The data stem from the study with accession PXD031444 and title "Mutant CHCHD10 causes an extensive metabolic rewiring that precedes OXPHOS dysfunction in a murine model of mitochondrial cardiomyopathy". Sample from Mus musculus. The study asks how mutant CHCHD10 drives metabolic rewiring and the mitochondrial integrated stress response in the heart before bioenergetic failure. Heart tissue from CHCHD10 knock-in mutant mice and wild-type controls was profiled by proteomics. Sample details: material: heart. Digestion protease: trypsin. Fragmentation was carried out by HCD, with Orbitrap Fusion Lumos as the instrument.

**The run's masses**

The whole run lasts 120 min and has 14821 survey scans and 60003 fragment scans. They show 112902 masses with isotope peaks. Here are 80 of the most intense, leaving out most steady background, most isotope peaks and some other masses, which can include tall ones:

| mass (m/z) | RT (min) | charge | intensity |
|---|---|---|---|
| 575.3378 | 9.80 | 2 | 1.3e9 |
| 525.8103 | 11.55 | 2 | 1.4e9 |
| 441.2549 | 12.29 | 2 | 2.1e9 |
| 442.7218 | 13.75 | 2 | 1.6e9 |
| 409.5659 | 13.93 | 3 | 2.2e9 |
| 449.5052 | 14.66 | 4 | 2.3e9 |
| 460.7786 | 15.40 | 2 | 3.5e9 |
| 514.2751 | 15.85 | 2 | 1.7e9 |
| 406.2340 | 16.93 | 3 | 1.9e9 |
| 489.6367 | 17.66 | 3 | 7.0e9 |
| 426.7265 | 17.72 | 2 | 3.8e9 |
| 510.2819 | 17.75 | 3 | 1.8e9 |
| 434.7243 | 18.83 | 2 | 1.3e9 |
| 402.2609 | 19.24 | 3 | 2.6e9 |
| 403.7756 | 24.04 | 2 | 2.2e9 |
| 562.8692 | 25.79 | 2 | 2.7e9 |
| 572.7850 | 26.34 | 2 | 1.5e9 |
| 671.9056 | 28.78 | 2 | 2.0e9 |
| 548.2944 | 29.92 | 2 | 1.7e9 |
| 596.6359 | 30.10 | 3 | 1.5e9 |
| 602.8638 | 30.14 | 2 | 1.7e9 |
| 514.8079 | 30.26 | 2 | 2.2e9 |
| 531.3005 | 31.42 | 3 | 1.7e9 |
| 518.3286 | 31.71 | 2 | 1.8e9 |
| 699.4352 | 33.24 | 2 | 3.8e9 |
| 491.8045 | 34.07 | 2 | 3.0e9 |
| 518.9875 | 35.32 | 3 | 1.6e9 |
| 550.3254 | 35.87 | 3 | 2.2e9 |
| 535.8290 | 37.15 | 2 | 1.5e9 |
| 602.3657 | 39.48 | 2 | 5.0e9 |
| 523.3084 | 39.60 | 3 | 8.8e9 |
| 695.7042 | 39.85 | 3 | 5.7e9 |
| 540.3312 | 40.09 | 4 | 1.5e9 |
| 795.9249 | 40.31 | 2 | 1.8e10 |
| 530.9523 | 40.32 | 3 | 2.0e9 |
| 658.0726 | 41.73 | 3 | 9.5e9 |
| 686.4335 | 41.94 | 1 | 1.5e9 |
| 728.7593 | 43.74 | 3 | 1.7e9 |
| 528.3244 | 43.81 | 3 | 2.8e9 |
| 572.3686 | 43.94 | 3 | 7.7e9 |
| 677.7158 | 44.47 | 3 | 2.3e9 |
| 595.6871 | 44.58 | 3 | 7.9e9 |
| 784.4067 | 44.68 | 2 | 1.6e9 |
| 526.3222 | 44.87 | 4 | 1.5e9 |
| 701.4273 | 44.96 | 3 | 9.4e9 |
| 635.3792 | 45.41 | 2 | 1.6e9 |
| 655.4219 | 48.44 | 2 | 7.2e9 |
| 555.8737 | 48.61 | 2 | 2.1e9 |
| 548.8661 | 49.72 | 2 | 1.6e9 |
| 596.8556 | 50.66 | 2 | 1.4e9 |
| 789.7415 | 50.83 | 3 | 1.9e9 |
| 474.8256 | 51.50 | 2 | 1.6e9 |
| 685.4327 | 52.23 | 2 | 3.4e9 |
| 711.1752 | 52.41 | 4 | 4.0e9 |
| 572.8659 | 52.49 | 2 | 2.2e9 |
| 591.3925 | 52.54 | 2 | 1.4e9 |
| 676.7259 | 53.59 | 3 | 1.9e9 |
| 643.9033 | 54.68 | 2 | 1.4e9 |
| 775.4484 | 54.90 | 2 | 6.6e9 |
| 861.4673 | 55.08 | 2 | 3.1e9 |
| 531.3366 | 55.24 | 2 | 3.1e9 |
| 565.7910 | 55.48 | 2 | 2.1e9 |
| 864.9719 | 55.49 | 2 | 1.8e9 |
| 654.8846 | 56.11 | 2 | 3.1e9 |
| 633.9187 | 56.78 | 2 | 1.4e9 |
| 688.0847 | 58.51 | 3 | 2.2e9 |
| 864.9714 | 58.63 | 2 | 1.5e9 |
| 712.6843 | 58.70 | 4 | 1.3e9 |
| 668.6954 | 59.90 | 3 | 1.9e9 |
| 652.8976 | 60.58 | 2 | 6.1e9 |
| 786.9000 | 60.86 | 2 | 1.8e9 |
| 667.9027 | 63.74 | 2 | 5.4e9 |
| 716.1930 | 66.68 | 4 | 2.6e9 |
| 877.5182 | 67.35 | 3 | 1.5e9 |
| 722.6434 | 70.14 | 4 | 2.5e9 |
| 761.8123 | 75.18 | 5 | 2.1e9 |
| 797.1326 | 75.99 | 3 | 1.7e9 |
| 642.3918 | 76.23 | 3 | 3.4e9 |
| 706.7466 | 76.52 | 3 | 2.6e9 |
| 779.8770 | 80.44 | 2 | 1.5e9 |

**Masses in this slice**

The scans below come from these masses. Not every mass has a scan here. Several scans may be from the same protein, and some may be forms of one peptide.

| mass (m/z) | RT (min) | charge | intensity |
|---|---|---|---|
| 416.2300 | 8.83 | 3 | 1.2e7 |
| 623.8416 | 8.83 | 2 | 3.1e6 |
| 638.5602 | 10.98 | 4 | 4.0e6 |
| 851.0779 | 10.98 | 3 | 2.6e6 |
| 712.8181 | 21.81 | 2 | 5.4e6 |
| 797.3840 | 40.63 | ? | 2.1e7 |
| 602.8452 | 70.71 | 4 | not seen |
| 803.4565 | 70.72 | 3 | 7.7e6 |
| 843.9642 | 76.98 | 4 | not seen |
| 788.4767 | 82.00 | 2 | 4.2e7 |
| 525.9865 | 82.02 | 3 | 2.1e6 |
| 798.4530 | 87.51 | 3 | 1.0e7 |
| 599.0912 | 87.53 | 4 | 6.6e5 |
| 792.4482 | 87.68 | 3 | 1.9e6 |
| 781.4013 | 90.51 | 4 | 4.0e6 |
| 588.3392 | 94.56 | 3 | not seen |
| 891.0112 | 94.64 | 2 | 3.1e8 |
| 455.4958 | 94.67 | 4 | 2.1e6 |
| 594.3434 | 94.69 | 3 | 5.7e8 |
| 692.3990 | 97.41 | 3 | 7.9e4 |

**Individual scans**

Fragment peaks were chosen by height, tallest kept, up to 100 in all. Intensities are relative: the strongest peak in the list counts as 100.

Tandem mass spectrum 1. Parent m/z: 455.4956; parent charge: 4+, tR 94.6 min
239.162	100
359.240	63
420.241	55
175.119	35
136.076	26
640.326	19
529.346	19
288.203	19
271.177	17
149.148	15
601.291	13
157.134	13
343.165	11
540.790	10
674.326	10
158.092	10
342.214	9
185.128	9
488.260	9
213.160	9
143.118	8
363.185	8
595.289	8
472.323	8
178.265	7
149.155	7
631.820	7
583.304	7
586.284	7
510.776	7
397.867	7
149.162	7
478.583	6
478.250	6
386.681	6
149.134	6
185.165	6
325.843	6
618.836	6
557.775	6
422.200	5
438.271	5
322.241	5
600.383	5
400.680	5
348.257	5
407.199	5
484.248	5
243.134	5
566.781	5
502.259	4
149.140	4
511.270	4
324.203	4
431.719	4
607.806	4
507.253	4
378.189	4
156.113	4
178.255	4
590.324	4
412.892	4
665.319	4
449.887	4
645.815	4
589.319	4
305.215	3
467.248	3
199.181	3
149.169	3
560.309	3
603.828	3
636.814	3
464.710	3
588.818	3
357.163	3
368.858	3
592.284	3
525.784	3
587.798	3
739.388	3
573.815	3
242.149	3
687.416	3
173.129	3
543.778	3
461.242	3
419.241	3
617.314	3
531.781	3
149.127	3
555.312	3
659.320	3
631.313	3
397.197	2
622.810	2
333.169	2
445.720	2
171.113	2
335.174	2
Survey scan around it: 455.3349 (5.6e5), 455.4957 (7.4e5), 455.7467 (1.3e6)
Fragment assignments: 136.076: immonium Y; 158.092: y1-NH3; 175.119: y1; 242.149: internal AGI; 271.177: y2-NH3; 288.203: y2; 305.215: intact tag; 342.214: y3-NH3; 359.240: y3; 420.241: b1; 472.323: y4; 484.248: y9++; 529.346: y5; 531.781: y10-H2O++; 540.790: y10++; 555.312: a2; 583.304: b2; 590.324: y11++; 600.383: y6; 618.836: y12++; 640.326: b3; 687.416: y7; 739.388: b4
Candidates:
  (+304.21)-DYGVLLESAGIALR, carrying a calcium ion in place of two protons (+37.947 Da) at an undetermined site	90%

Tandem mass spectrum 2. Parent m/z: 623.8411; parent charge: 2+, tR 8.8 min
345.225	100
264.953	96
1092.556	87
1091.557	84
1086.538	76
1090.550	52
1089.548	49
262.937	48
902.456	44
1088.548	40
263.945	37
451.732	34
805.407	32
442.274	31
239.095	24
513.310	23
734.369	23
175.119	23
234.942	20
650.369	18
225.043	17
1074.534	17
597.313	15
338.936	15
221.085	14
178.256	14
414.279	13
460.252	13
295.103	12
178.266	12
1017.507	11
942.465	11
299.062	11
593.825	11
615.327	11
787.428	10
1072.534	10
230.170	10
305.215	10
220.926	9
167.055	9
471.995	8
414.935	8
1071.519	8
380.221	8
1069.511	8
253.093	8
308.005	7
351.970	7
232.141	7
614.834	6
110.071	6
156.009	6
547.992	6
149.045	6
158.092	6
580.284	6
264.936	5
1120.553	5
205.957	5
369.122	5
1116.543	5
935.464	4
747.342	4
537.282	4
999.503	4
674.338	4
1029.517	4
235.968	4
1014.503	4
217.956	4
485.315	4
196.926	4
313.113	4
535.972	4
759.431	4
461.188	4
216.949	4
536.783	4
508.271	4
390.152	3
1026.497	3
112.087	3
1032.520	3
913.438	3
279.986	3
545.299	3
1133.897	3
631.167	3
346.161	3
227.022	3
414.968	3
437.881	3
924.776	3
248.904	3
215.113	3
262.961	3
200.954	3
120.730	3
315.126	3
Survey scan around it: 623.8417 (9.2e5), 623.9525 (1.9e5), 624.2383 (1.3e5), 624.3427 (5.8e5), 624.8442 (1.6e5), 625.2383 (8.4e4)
Fragment assignments: 110.071: immonium H; 112.087: immonium R-NH3; 158.092: y1-NH3; 175.119: y1; 215.113: y2-NH3; 232.141: y2; 305.215: intact tag; 345.225: y3; 346.161: internal AHH; 390.152: internal HHD; 414.279: a1; 442.274: b1; 451.732: b5++; 460.252: y4; 461.188: internal AHHD; 485.315: a2; 508.271: b6++; 513.310: b2; 536.783: b7++; 537.282: b7++ isotope; 580.284: y5-NH3; 597.313: y5; 614.834: precursor-H2O++; 615.327: precursor-NH3++; 650.369: b3; 734.369: y6; 759.431: a4; 787.428: b4; 805.407: y7; 902.456: b5
Candidates:
  (+304.21)-HAHHDLGR	99%

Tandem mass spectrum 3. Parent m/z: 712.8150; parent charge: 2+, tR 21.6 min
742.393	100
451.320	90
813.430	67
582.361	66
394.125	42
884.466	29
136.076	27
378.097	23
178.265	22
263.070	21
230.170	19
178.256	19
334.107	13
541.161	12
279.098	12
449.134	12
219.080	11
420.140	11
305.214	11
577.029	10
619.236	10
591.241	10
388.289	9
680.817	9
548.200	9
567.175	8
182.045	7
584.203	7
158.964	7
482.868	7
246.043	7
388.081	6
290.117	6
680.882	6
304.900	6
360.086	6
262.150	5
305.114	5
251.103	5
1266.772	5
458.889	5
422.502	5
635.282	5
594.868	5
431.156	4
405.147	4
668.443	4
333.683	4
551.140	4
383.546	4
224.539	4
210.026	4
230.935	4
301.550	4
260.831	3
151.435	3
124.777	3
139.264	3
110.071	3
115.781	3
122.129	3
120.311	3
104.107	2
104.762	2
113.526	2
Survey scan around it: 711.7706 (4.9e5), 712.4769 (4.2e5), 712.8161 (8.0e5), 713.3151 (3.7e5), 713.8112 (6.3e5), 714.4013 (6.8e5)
Fragment assignments: 136.076: immonium Y; 219.080: internal M(+15.99)A; 251.103: a2; 263.070: internal DM(+15.99); 279.098: b2; 290.117: internal M(+15.99)AA; 305.214: intact tag; 334.107: internal DM(+15.99)A; 378.097: internal DDM(+15.99); 394.125: b3; 405.147: internal DM(+15.99)AA; 449.134: internal DDM(+15.99)A; 451.320: y1; 541.161: b4; 548.200: b5-CH4SO; 582.361: y2; 619.236: b6-CH4SO; 680.817: precursor-CH4SO++; 742.393: y3; 813.430: y4; 884.466: y5
Candidates:
  YDDM(+15.99)AAC(+57.02)MK(+304.21)	99%

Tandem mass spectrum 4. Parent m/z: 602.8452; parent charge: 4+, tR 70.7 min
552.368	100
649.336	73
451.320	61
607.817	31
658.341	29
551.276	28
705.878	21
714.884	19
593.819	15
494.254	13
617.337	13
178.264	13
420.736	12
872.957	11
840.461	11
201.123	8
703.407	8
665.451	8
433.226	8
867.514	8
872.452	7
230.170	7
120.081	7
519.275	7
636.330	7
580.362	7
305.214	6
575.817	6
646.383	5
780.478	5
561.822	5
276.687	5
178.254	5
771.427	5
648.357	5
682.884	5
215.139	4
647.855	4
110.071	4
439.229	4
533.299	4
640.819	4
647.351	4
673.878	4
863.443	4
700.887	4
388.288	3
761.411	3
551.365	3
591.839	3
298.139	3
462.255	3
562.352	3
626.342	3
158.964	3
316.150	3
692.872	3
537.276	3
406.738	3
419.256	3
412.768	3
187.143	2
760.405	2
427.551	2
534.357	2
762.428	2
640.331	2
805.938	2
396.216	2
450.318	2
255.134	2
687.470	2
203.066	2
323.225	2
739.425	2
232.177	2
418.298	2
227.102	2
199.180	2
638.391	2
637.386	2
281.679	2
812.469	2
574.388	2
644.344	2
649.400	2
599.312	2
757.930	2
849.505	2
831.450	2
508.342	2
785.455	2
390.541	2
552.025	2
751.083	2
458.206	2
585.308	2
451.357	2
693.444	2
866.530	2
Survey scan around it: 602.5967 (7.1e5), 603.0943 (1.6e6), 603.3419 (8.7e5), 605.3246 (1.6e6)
Fragment assignments: 110.071: immonium H; 187.143: internal IT-CO; 201.123: internal LS; 203.066: internal SD; 215.139: internal IT; 276.687: y2++; 298.139: internal LSD-H2O; 305.214: intact tag; 316.150: internal LSD; 419.256: b1; 420.736: b6++; 451.320: y1; 494.254: b7++; 533.299: b3; 534.357: y2-H2O; 551.276: b8++; 552.368: y2; 607.817: b9++; 646.383: b4; 649.336: b10-H2O++; 658.341: b10++; 665.451: y3; 703.407: b5; 705.878: b11-H2O++; 714.884: b11++; 771.427: b12++; 780.478: y4; 805.938: b13-H2O++; 812.469: a6; 840.461: b6; 849.505: y5-H2O; 863.443: b14-H2O++; 867.514: y5; 872.452: b14++; 872.957: b14++ isotope
Candidates:
  (+304.21)-NGGLGHM(+15.99)NITLLSDITK(+304.21)	99%

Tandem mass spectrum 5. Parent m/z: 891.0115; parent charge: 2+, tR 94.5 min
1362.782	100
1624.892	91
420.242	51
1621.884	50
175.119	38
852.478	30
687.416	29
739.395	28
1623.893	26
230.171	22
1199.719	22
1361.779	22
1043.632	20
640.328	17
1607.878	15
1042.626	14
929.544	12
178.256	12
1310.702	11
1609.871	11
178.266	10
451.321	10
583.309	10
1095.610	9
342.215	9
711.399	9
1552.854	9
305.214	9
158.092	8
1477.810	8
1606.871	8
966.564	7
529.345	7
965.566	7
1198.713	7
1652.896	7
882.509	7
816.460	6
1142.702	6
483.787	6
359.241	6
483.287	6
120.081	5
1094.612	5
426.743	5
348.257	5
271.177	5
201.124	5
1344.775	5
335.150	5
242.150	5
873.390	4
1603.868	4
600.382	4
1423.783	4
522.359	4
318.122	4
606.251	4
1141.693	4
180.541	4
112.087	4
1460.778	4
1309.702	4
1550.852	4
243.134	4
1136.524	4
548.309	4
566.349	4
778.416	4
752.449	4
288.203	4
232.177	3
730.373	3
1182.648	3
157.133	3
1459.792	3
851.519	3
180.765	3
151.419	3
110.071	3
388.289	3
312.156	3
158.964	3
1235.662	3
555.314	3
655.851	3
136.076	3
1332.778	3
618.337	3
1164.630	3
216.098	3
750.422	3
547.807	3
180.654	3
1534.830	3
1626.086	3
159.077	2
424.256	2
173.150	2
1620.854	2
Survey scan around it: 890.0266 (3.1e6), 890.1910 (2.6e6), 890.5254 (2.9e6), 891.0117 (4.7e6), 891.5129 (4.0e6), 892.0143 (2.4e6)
Against scan 1, this peptide measures about 37.94 Da lighter. Shared peaks include that scan's b3, b4, y1, y2, y3, y5, y6 and y7.
Fragment assignments: 112.087: immonium R-NH3; 136.076: immonium Y; 158.092: y1-NH3; 175.119: y1; 216.098: internal SAG; 242.150: internal AGI; 271.177: y2-NH3; 288.203: y2; 305.214: intact tag; 342.215: y3-NH3; 359.241: y3; 420.242: b1; 529.345: y5; 555.314: a2; 583.309: b2; 600.382: y6; 640.328: b3; 687.416: y7; 711.399: a4; 739.395: b4; 816.460: y8; 852.478: b5; 929.544: y9; 965.566: b6; 966.564: b6 isotope; 1042.626: y10; 1094.612: b7; 1141.693: y11; 1198.713: y12; 1309.702: b10; 1361.779: y13
Candidates:
  (+304.21)-DYGVLLESAGIALR	99%

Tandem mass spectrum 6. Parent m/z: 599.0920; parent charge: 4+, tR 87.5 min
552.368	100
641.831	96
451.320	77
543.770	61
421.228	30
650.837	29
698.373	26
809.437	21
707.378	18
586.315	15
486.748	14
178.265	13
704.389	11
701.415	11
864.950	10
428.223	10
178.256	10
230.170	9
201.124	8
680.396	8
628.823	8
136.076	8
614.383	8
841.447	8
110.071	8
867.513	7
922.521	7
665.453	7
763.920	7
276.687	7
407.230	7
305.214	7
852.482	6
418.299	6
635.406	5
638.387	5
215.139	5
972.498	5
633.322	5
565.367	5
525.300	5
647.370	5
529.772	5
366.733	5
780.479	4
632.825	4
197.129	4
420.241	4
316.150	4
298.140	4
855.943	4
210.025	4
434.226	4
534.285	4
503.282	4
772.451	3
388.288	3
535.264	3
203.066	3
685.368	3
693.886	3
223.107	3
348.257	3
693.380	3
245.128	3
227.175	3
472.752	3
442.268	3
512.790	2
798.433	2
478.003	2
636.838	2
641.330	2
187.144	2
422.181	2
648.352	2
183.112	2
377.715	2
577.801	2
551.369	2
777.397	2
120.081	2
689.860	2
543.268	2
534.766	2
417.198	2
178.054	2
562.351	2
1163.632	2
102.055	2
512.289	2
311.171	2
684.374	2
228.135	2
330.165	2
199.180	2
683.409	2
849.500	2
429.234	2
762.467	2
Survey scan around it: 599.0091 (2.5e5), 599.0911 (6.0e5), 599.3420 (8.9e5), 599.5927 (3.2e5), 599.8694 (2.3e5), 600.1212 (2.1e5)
Relative to scan 4, this peptide measures about 15.01 Da lighter. The peaks in common include that scan's y1, y2, y2++, y3, y4 and y5. Moved by the same mass, divided by the ion's charge: that scan's b7++ to 486.748, b8++ to 543.770, b10++ to 650.837, b11++ to 707.378, b12++ to 763.920.
Fragment assignments: 110.071: immonium H; 183.112: internal LS-H2O; 187.144: internal IT-CO; 197.129: internal IT-H2O; 199.180: internal LL-CO; 201.124: internal LS; 203.066: internal SD; 215.139: internal IT; 227.175: internal LL; 228.135: internal NI; 276.687: y2++; 298.140: internal LSD-H2O; 305.214: intact tag; 316.150: internal LSD; 330.165: internal DIT; 417.198: internal SDIT; 420.241: b1; 421.228: b6++; 429.234: internal LLSD; 442.268: internal NITL; 451.320: y1; 486.748: b7++; 534.285: b3; 534.766: b8-H2O++; 543.770: b8++; 552.368: y2; 641.831: b10-H2O++; 647.370: b4; 650.837: b10++; 665.453: y3; 698.373: b11-H2O++; 704.389: b5; 707.378: b11++; 762.467: y4-H2O; 763.920: b12++; 780.479: y4; 798.433: b13-H2O++; 841.447: b6; 849.500: y5-H2O; 855.943: b14-H2O++; 864.950: b14++; 867.513: y5; 972.498: b7
Candidates:
  (+304.21)-N(+0.98)GGLGHMNITLLSDITK(+304.21)	99%

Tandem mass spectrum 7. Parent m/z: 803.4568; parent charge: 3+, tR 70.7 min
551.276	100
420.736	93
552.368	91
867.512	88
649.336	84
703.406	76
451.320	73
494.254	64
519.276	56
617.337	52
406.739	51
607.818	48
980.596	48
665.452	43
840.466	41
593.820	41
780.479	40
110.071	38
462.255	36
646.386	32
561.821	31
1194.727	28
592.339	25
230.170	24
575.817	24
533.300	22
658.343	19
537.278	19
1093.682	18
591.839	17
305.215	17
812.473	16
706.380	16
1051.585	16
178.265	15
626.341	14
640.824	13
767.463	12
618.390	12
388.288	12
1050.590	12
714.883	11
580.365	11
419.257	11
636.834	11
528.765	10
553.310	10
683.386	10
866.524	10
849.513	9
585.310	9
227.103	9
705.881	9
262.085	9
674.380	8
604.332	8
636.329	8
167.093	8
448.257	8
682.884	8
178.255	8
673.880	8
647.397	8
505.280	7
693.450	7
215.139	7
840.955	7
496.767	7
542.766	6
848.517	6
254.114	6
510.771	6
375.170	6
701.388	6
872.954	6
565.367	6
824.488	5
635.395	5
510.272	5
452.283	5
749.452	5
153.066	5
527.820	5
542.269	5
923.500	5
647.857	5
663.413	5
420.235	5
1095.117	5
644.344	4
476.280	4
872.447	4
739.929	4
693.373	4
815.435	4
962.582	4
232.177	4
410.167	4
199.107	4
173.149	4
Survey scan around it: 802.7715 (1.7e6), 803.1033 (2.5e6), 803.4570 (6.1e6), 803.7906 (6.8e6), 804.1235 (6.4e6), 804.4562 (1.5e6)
The same neutral mass as scan 4, in a different charge state and at about the same time. Recurring here: that scan's b10++, b11++, b14++, y1, y2, y3, y4 and y5.
Fragment assignments: 110.071: immonium H; 215.139: internal IT; 262.085: internal M(+15.99)N; 305.215: intact tag; 375.170: internal M(+15.99)NI; 419.257: b1; 420.736: b6++; 451.320: y1; 476.280: b2; 494.254: b7++; 533.300: b3; 542.269: b8-H2O++; 542.766: b8-NH3++; 551.276: b8++; 552.368: y2; 607.818: b9++; 618.390: a4; 646.386: b4; 649.336: b10-H2O++; 658.343: b10++; 665.452: y3; 703.406: b5; 705.881: b11-H2O++; 714.883: b11++; 780.479: y4; 812.473: a6; 840.466: b6; 867.512: y5; 872.447: b14++; 872.954: b14++ isotope; 923.500: b7-CH4SO; 962.582: y6-H2O; 980.596: y6; 1093.682: y7; 1194.727: y8
Candidates:
  (+304.21)-NGGLGHM(+15.99)NITLLSDITK(+304.21)	99%

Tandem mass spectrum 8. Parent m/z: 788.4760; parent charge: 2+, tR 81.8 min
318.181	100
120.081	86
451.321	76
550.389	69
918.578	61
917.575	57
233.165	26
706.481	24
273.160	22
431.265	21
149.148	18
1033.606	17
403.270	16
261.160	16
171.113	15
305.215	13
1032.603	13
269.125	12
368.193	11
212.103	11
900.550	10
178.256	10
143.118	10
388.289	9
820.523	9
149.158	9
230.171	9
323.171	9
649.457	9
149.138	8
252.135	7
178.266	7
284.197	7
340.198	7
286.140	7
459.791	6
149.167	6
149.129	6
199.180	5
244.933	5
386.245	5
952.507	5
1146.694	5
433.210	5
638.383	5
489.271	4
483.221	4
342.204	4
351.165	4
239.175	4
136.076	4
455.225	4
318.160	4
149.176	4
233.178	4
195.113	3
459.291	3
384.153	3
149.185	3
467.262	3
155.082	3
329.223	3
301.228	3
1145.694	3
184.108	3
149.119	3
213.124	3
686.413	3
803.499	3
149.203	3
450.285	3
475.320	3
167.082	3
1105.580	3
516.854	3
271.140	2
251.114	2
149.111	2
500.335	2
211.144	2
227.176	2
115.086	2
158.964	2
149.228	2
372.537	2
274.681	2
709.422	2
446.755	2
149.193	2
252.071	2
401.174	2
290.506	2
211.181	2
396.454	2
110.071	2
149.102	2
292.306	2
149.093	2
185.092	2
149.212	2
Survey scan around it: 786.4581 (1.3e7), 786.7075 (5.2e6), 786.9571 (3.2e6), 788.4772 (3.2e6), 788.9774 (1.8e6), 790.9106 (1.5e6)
Fragment assignments: 120.081: immonium F; 143.118: a2; 171.113: b2; 184.108: internal PN-CO; 199.180: internal II-CO; 212.103: internal PN; 227.176: internal II; 233.165: internal LF-CO; 261.160: internal LF; 269.125: internal PNG; 271.140: internal NGV; 305.215: intact tag; 318.181: b3; 342.204: internal IID; 368.193: internal PNGV; 384.153: internal DPNG; 403.270: a4; 431.265: b4; 451.321: y1; 459.291: y6++; 467.262: internal PNGVV; 489.271: internal FIID; 550.389: y2; 649.457: y3; 706.481: y4; 803.499: y5-NH3; 820.523: y5; 900.550: y6-NH3; 917.575: y6; 918.578: y6 isotope; 1032.603: y7; 1145.694: y8
Candidates:
  GLFIIDPNGVVK(+304.21)	99%

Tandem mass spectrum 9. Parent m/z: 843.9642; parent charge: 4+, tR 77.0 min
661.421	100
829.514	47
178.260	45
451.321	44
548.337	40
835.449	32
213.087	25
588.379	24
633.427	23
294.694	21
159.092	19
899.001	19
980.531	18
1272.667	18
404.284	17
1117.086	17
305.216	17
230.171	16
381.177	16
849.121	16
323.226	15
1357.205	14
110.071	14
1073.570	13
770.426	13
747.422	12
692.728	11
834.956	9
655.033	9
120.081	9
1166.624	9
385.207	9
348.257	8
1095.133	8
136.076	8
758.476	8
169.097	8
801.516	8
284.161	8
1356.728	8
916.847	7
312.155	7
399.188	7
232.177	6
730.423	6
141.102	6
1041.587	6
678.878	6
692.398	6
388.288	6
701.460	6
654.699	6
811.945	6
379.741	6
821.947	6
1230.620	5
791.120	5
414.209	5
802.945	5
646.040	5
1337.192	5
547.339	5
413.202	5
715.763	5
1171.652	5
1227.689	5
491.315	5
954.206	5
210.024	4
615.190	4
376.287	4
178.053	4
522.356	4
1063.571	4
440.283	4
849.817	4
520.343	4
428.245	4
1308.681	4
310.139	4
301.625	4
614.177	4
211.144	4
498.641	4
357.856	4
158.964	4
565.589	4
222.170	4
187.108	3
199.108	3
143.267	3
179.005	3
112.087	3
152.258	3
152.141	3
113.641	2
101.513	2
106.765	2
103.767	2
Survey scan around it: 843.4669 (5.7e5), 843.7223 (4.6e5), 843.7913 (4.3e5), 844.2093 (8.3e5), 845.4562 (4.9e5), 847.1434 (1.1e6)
Fragment assignments: 110.071: immonium H; 112.087: immonium R-NH3; 136.076: immonium Y; 141.102: internal PA-CO; 159.092: immonium W; 169.097: internal PA; 187.108: internal VS; 211.144: internal LP; 213.087: internal PD; 294.694: y2++; 305.216: intact tag; 312.155: internal PDV; 376.287: a1; 381.177: internal PAPD; 399.188: internal PDVS; 404.284: b1; 451.321: y1; 491.315: b2; 520.343: a3; 548.337: b3; 588.379: y2; 633.427: a4; 661.421: b4; 678.878: y9++; 701.460: y3; 758.476: b5; 801.516: a6; 829.514: b6; 899.001: y13++; 980.531: y14++; 1041.587: b8; 1073.570: y15++; 1117.086: y16++; 1166.624: y17++; 1227.689: b10; 1272.667: y19++
Candidates:
  (+304.21)-VSGLPAPDVSWYLNGRPVQSDELHK(+304.21)	99%

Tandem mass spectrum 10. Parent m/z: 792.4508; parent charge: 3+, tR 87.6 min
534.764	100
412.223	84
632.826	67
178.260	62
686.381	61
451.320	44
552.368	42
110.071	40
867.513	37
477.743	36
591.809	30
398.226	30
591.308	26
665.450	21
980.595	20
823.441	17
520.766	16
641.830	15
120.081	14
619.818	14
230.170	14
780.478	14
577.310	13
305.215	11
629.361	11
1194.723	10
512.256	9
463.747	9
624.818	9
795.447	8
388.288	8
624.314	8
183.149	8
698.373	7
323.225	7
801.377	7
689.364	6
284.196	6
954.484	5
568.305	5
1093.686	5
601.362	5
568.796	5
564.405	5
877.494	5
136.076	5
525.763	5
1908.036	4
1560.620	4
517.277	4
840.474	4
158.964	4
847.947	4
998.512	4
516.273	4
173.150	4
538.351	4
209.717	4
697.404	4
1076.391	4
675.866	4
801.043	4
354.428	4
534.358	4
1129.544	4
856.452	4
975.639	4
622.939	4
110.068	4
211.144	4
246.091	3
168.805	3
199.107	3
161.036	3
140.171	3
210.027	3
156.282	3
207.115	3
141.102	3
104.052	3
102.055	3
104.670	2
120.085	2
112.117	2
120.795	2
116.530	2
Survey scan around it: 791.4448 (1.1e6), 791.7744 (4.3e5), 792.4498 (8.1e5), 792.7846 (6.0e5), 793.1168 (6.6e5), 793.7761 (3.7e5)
Compared with scan 6, this peptide measures about 18.01 Da lighter. The peaks in common include scan 6's y1, y2, y3, y4 and y5. Shifted by that mass, divided by the ion's charge: that scan's b3 to 516.273, b4 to 629.361, b5 to 686.381, b6 to 823.441, b6++ to 412.223.
Fragment assignments: 104.052: immonium M; 110.071: immonium H; 246.091: internal MN; 305.215: intact tag; 412.223: b6++; 451.320: y1; 477.743: b7++; 516.273: b3; 525.763: b8-H2O++; 534.358: y2-H2O; 534.764: b8++; 552.368: y2; 591.308: b9++; 591.809: b9++ isotope; 601.362: a4; 629.361: b4; 632.826: b10-H2O++; 641.830: b10++; 665.450: y3; 686.381: b5; 689.364: b11-H2O++; 698.373: b11++; 780.478: y4; 795.447: a6; 823.441: b6; 867.513: y5; 954.484: b7; 980.595: y6; 1093.686: y7; 1194.723: y8
Candidates:
  (+304.21)-N(-17.03)GGLGHMNITLLSDITK(+304.21)	70%

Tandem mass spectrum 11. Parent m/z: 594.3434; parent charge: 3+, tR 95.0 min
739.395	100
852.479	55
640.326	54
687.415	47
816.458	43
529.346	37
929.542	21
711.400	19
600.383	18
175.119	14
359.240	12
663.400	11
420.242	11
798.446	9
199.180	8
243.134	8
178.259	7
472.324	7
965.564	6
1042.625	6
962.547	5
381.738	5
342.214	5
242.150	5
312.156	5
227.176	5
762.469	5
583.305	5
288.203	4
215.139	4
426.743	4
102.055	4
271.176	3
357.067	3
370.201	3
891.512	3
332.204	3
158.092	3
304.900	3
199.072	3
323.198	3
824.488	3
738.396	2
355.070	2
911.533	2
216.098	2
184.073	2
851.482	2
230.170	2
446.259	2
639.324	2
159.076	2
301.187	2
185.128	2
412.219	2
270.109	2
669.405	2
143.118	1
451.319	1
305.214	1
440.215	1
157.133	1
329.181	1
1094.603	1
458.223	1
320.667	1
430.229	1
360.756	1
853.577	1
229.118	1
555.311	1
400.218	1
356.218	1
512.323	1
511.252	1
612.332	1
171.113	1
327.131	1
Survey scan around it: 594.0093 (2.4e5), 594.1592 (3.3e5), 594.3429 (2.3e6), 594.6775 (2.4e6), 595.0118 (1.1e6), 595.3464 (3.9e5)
Same neutral mass as scan 5, in a different charge state and at about the same time. Recurring here: that scan's y2, y3, y5, y6, y7, y8, y9 and y10.
Fragment assignments: 102.055: immonium E; 143.118: internal GI-CO; 157.133: internal IA-CO; 158.092: y1-NH3; 159.076: internal SA; 171.113: internal GI; 175.119: y1; 185.128: internal IA; 199.180: internal LL-CO; 215.139: internal LE-CO; 216.098: internal SAG; 227.176: internal LL; 242.150: internal AGI; 243.134: internal LE; 271.176: y2-NH3; 288.203: y2; 305.214: intact tag; 329.181: internal SAGI; 342.214: y3-NH3; 356.218: internal LLE; 359.240: y3; 400.218: y8-NH3++; 420.242: b1; 472.324: y4; 512.323: y5-NH3; 529.346: y5; 555.311: a2; 583.305: b2; 600.383: y6; 612.332: a3; 640.326: b3; 669.405: y7-H2O; 687.415: y7; 711.400: a4; 739.395: b4; 798.446: y8-H2O; 816.458: y8; 824.488: a5; 852.479: b5; 911.533: y9-H2O; 929.542: y9; 965.564: b6; 1042.625: y10; 1094.603: b7
Candidates:
  (+304.21)-DYGVLLESAGIALR	99%

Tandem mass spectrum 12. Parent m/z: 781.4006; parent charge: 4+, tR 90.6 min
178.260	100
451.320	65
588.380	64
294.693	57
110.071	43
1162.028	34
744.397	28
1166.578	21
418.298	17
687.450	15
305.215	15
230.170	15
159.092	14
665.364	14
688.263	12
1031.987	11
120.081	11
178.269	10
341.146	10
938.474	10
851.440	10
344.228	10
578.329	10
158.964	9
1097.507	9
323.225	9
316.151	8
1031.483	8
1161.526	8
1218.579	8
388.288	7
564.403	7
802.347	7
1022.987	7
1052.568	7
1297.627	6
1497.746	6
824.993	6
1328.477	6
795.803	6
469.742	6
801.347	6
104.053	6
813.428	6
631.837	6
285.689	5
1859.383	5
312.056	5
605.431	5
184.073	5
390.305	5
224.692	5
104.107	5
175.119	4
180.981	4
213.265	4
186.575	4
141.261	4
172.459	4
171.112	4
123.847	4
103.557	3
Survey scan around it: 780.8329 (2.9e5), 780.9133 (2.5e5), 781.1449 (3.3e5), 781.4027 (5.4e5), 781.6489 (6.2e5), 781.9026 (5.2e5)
Fragment assignments: 104.053: immonium M; 110.071: immonium H; 159.092: immonium W; 294.693: y2++; 305.215: intact tag; 316.151: internal SLD; 341.146: internal PQD; 344.228: y3++; 390.305: a1; 418.298: b1; 451.320: y1; 578.329: b2; 588.380: y2; 631.837: y8++; 665.364: b3; 687.450: y3; 688.263: internal PQDSME; 744.397: y10++; 851.440: b4; 938.474: b5; 1022.987: b15-NH3++; 1031.483: b15++; 1031.987: b15++ isotope; 1161.526: b17++; 1162.028: b17++ isotope; 1166.578: b7; 1297.627: b8; 1497.746: b10
Candidates:
  (+304.21)-IC(+57.02)SWSLDMLSHPQDSMELVHK(+304.21) as its M+1 isotope	90%

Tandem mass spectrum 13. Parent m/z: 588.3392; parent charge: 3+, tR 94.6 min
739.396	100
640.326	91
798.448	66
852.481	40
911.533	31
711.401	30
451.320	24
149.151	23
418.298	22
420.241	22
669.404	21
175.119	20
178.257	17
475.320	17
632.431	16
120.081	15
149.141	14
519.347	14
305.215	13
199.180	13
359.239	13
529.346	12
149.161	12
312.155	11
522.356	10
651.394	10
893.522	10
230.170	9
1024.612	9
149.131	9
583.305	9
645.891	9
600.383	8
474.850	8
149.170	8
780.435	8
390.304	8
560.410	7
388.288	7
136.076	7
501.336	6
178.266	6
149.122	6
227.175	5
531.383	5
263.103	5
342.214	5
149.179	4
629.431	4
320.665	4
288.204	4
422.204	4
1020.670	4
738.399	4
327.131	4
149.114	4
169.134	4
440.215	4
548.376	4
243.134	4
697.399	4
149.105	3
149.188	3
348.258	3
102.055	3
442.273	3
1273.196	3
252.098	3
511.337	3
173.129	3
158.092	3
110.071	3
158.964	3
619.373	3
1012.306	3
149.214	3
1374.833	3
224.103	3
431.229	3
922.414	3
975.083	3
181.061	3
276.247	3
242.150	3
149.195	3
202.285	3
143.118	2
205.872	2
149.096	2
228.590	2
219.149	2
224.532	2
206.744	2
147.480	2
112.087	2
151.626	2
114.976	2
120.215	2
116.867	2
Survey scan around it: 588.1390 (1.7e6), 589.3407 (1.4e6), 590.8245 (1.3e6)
Relative to scan 11, this peptide measures about 18.01 Da lighter. Shared peaks include that scan's b3, b4, b5, y1, y2, y3, y5 and y6. Moved by the same mass: that scan's y7 to 669.404, y8 to 798.448, y9 to 911.533, y10 to 1024.612.
Fragment assignments: 102.055: immonium E; 112.087: immonium R-NH3; 136.076: immonium Y; 158.092: y1-NH3; 175.119: y1; 199.180: internal LL-CO; 227.175: internal LL; 242.150: internal AGI; 243.134: internal LE; 288.204: y2; 305.215: intact tag; 312.155: internal LES(-18.01); 327.131: internal ES(-18.01)AG; 342.214: y3-NH3; 359.239: y3; 420.241: b1; 529.346: y5; 583.305: b2; 600.383: y6; 640.326: b3; 651.394: y7-H2O; 669.404: y7; 711.401: a4; 739.396: b4; 780.435: y8-H2O; 798.448: y8; 852.481: b5; 893.522: y9-H2O; 911.533: y9; 1024.612: y10
Candidates:
  (+304.21)-DYGVLLES(-18.01)AGIALR	90%

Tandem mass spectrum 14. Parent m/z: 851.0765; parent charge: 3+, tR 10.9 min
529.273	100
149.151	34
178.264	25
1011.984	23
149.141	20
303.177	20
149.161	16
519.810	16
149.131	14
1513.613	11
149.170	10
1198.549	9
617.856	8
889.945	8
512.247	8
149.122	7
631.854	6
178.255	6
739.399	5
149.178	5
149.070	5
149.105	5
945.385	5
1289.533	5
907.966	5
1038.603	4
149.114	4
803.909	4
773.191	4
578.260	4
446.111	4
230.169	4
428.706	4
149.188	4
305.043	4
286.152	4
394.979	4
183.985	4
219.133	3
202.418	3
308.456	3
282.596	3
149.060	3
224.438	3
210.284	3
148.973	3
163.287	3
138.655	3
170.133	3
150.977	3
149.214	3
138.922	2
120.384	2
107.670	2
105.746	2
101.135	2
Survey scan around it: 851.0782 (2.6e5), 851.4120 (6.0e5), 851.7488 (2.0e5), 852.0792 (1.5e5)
Fragment assignments: 286.152: y2-NH3; 303.177: y2; 512.247: y4-NH3; 519.810: b4++; 529.273: y4; 631.854: b6++; 739.399: b8++; 803.909: b9++; 889.945: b11++; 945.385: y8; 1011.984: b13++; 1038.603: b4; 1289.533: y11; 1513.613: y13
Candidates:
  (+304.21)-K(+304.21)EGDHSSQEGDEDPEQR	90%

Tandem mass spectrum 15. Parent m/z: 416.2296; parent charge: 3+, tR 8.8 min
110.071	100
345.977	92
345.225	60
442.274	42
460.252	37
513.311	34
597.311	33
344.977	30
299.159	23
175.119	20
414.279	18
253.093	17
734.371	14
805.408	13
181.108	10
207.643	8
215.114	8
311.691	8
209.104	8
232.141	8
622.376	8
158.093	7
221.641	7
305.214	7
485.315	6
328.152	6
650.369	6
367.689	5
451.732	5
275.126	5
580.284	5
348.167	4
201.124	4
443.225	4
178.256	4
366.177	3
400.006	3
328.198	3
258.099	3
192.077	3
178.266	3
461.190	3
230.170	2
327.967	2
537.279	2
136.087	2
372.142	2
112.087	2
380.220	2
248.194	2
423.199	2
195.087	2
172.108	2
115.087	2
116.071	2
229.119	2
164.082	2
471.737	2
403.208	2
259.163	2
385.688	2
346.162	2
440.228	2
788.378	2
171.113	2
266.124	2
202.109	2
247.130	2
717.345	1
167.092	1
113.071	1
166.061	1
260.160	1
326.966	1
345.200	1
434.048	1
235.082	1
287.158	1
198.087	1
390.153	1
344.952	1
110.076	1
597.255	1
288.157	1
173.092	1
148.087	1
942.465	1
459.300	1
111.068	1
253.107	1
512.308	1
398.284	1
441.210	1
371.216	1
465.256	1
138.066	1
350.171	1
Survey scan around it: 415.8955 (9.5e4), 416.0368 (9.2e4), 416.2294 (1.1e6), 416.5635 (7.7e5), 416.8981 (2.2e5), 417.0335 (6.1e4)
Same neutral mass as scan 2, in a different charge state and at about the same time. Shared peaks include that scan's b5++, y1, y2, y3, y4, y5, y6 and y7.
Fragment assignments: 110.071: immonium H; 112.087: immonium R-NH3; 158.093: y1-NH3; 171.113: internal LG; 175.119: y1; 181.108: internal AH-CO; 201.124: internal DL-CO; 209.104: internal AH; 215.114: y2-NH3; 221.641: b1++; 229.119: internal DL; 232.141: y2; 247.130: internal HH-CO; 253.093: internal HD; 275.126: internal HH; 299.159: y5++; 305.214: intact tag; 328.198: y3-NH3; 345.225: y3; 346.162: internal AHH; 366.177: internal HDL; 367.689: y6++; 390.153: internal HHD; 403.208: y7++; 414.279: a1; 423.199: internal HDLG; 442.274: b1; 443.225: y4-NH3; 451.732: b5++; 460.252: y4; 461.190: internal AHHD; 485.315: a2; 513.311: b2; 580.284: y5-NH3; 597.311: y5; 622.376: a3; 650.369: b3; 717.345: y6-NH3; 734.371: y6; 788.378: y7-NH3; 805.408: y7
Candidates:
  (+304.21)-HAHHDLGR	99%

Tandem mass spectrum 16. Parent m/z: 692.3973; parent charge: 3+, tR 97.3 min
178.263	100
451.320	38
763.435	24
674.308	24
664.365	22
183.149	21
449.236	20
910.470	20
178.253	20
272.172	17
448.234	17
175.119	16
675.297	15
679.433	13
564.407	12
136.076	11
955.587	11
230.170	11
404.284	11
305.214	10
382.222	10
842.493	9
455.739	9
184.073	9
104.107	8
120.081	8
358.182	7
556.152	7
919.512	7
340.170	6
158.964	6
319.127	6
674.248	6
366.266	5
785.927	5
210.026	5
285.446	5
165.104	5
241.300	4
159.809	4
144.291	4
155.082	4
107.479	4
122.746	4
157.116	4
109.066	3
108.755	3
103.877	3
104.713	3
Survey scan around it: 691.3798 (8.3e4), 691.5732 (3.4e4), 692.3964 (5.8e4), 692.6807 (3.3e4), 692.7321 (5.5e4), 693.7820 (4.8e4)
Fragment assignments: 136.076: immonium Y; 305.214: intact tag; 358.182: internal M(+15.99)PL; 404.284: b1; 451.320: y1; 564.407: y2; 664.365: b3; 679.433: y3; 763.435: b4; 842.493: y4; 910.470: b5; 955.587: y5
Candidates:
  (+304.21)-VMEVM(+15.99)PLIYDLK(+304.21)	99%

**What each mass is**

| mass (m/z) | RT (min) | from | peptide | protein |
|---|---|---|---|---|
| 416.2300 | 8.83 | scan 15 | (+304.21)-HAHHDLGR | Hrc |
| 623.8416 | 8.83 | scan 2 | (+304.21)-HAHHDLGR | Hrc |
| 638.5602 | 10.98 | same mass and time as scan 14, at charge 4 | (+304.21)-K(+304.21)EGDHSSQEGDEDPEQR | Hrc |
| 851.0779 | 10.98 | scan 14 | (+304.21)-K(+304.21)EGDHSSQEGDEDPEQR | Hrc |
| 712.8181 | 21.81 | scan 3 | YDDM(+15.99)AAC(+57.02)MK(+304.21) | Ywhaz |
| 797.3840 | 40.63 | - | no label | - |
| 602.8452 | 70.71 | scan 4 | (+304.21)-NGGLGHM(+15.99)NITLLSDITK(+304.21) | Prdx3 |
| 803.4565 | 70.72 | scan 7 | (+304.21)-NGGLGHM(+15.99)NITLLSDITK(+304.21) | Prdx3 |
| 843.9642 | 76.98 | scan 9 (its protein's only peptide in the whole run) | (+304.21)-VSGLPAPDVSWYLNGRPVQSDELHK(+304.21) | Myot (rests on one peptide) |
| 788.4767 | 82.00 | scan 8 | GLFIIDPNGVVK(+304.21) | Prdx3 |
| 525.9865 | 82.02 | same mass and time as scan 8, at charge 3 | GLFIIDPNGVVK(+304.21) | Prdx3 |
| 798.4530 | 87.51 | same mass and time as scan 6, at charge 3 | (+304.21)-N(+0.98)GGLGHMNITLLSDITK(+304.21) | Prdx3 |
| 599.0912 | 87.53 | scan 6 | (+304.21)-N(+0.98)GGLGHMNITLLSDITK(+304.21) | Prdx3 |
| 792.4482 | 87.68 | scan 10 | (+304.21)-N(-17.03)GGLGHMNITLLSDITK(+304.21) (uncertain) | Prdx3, if the peptide is right |
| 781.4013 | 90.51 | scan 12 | (+304.21)-IC(+57.02)SWSLDMLSHPQDSMELVHK(+304.21) as its M+1 isotope | Dync1i2 |
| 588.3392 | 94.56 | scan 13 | (+304.21)-DYGVLLES(-18.01)AGIALR | Prdx3 |
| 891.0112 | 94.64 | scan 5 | (+304.21)-DYGVLLESAGIALR | Prdx3 |
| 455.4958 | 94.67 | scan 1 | (+304.21)-DYGVLLESAGIALR and a calcium ion in place of two protons (+37.947 Da), position not fixed by the fragments | Prdx3 |
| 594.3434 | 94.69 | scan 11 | (+304.21)-DYGVLLESAGIALR | Prdx3 |
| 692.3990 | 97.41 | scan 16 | (+304.21)-VMEVM(+15.99)PLIYDLK(+304.21) | Pdpr |

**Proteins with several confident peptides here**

- Scans 1, 4, 5, 6, 7, 8, 11 and 13: 3 peptides of Thioredoxin-dependent peroxide reductase, mitochondrial (Prdx3, P20108). These scans cover residues 151-167 and 172-197 of its 257 residues. Scan 10 may belong here too.
- Scans 2, 14 and 15: 2 peptides of Histidine rich calcium binding protein (Hrc, G5E8J6). These scans cover residues 412-419 and 522-538 of its 738 residues.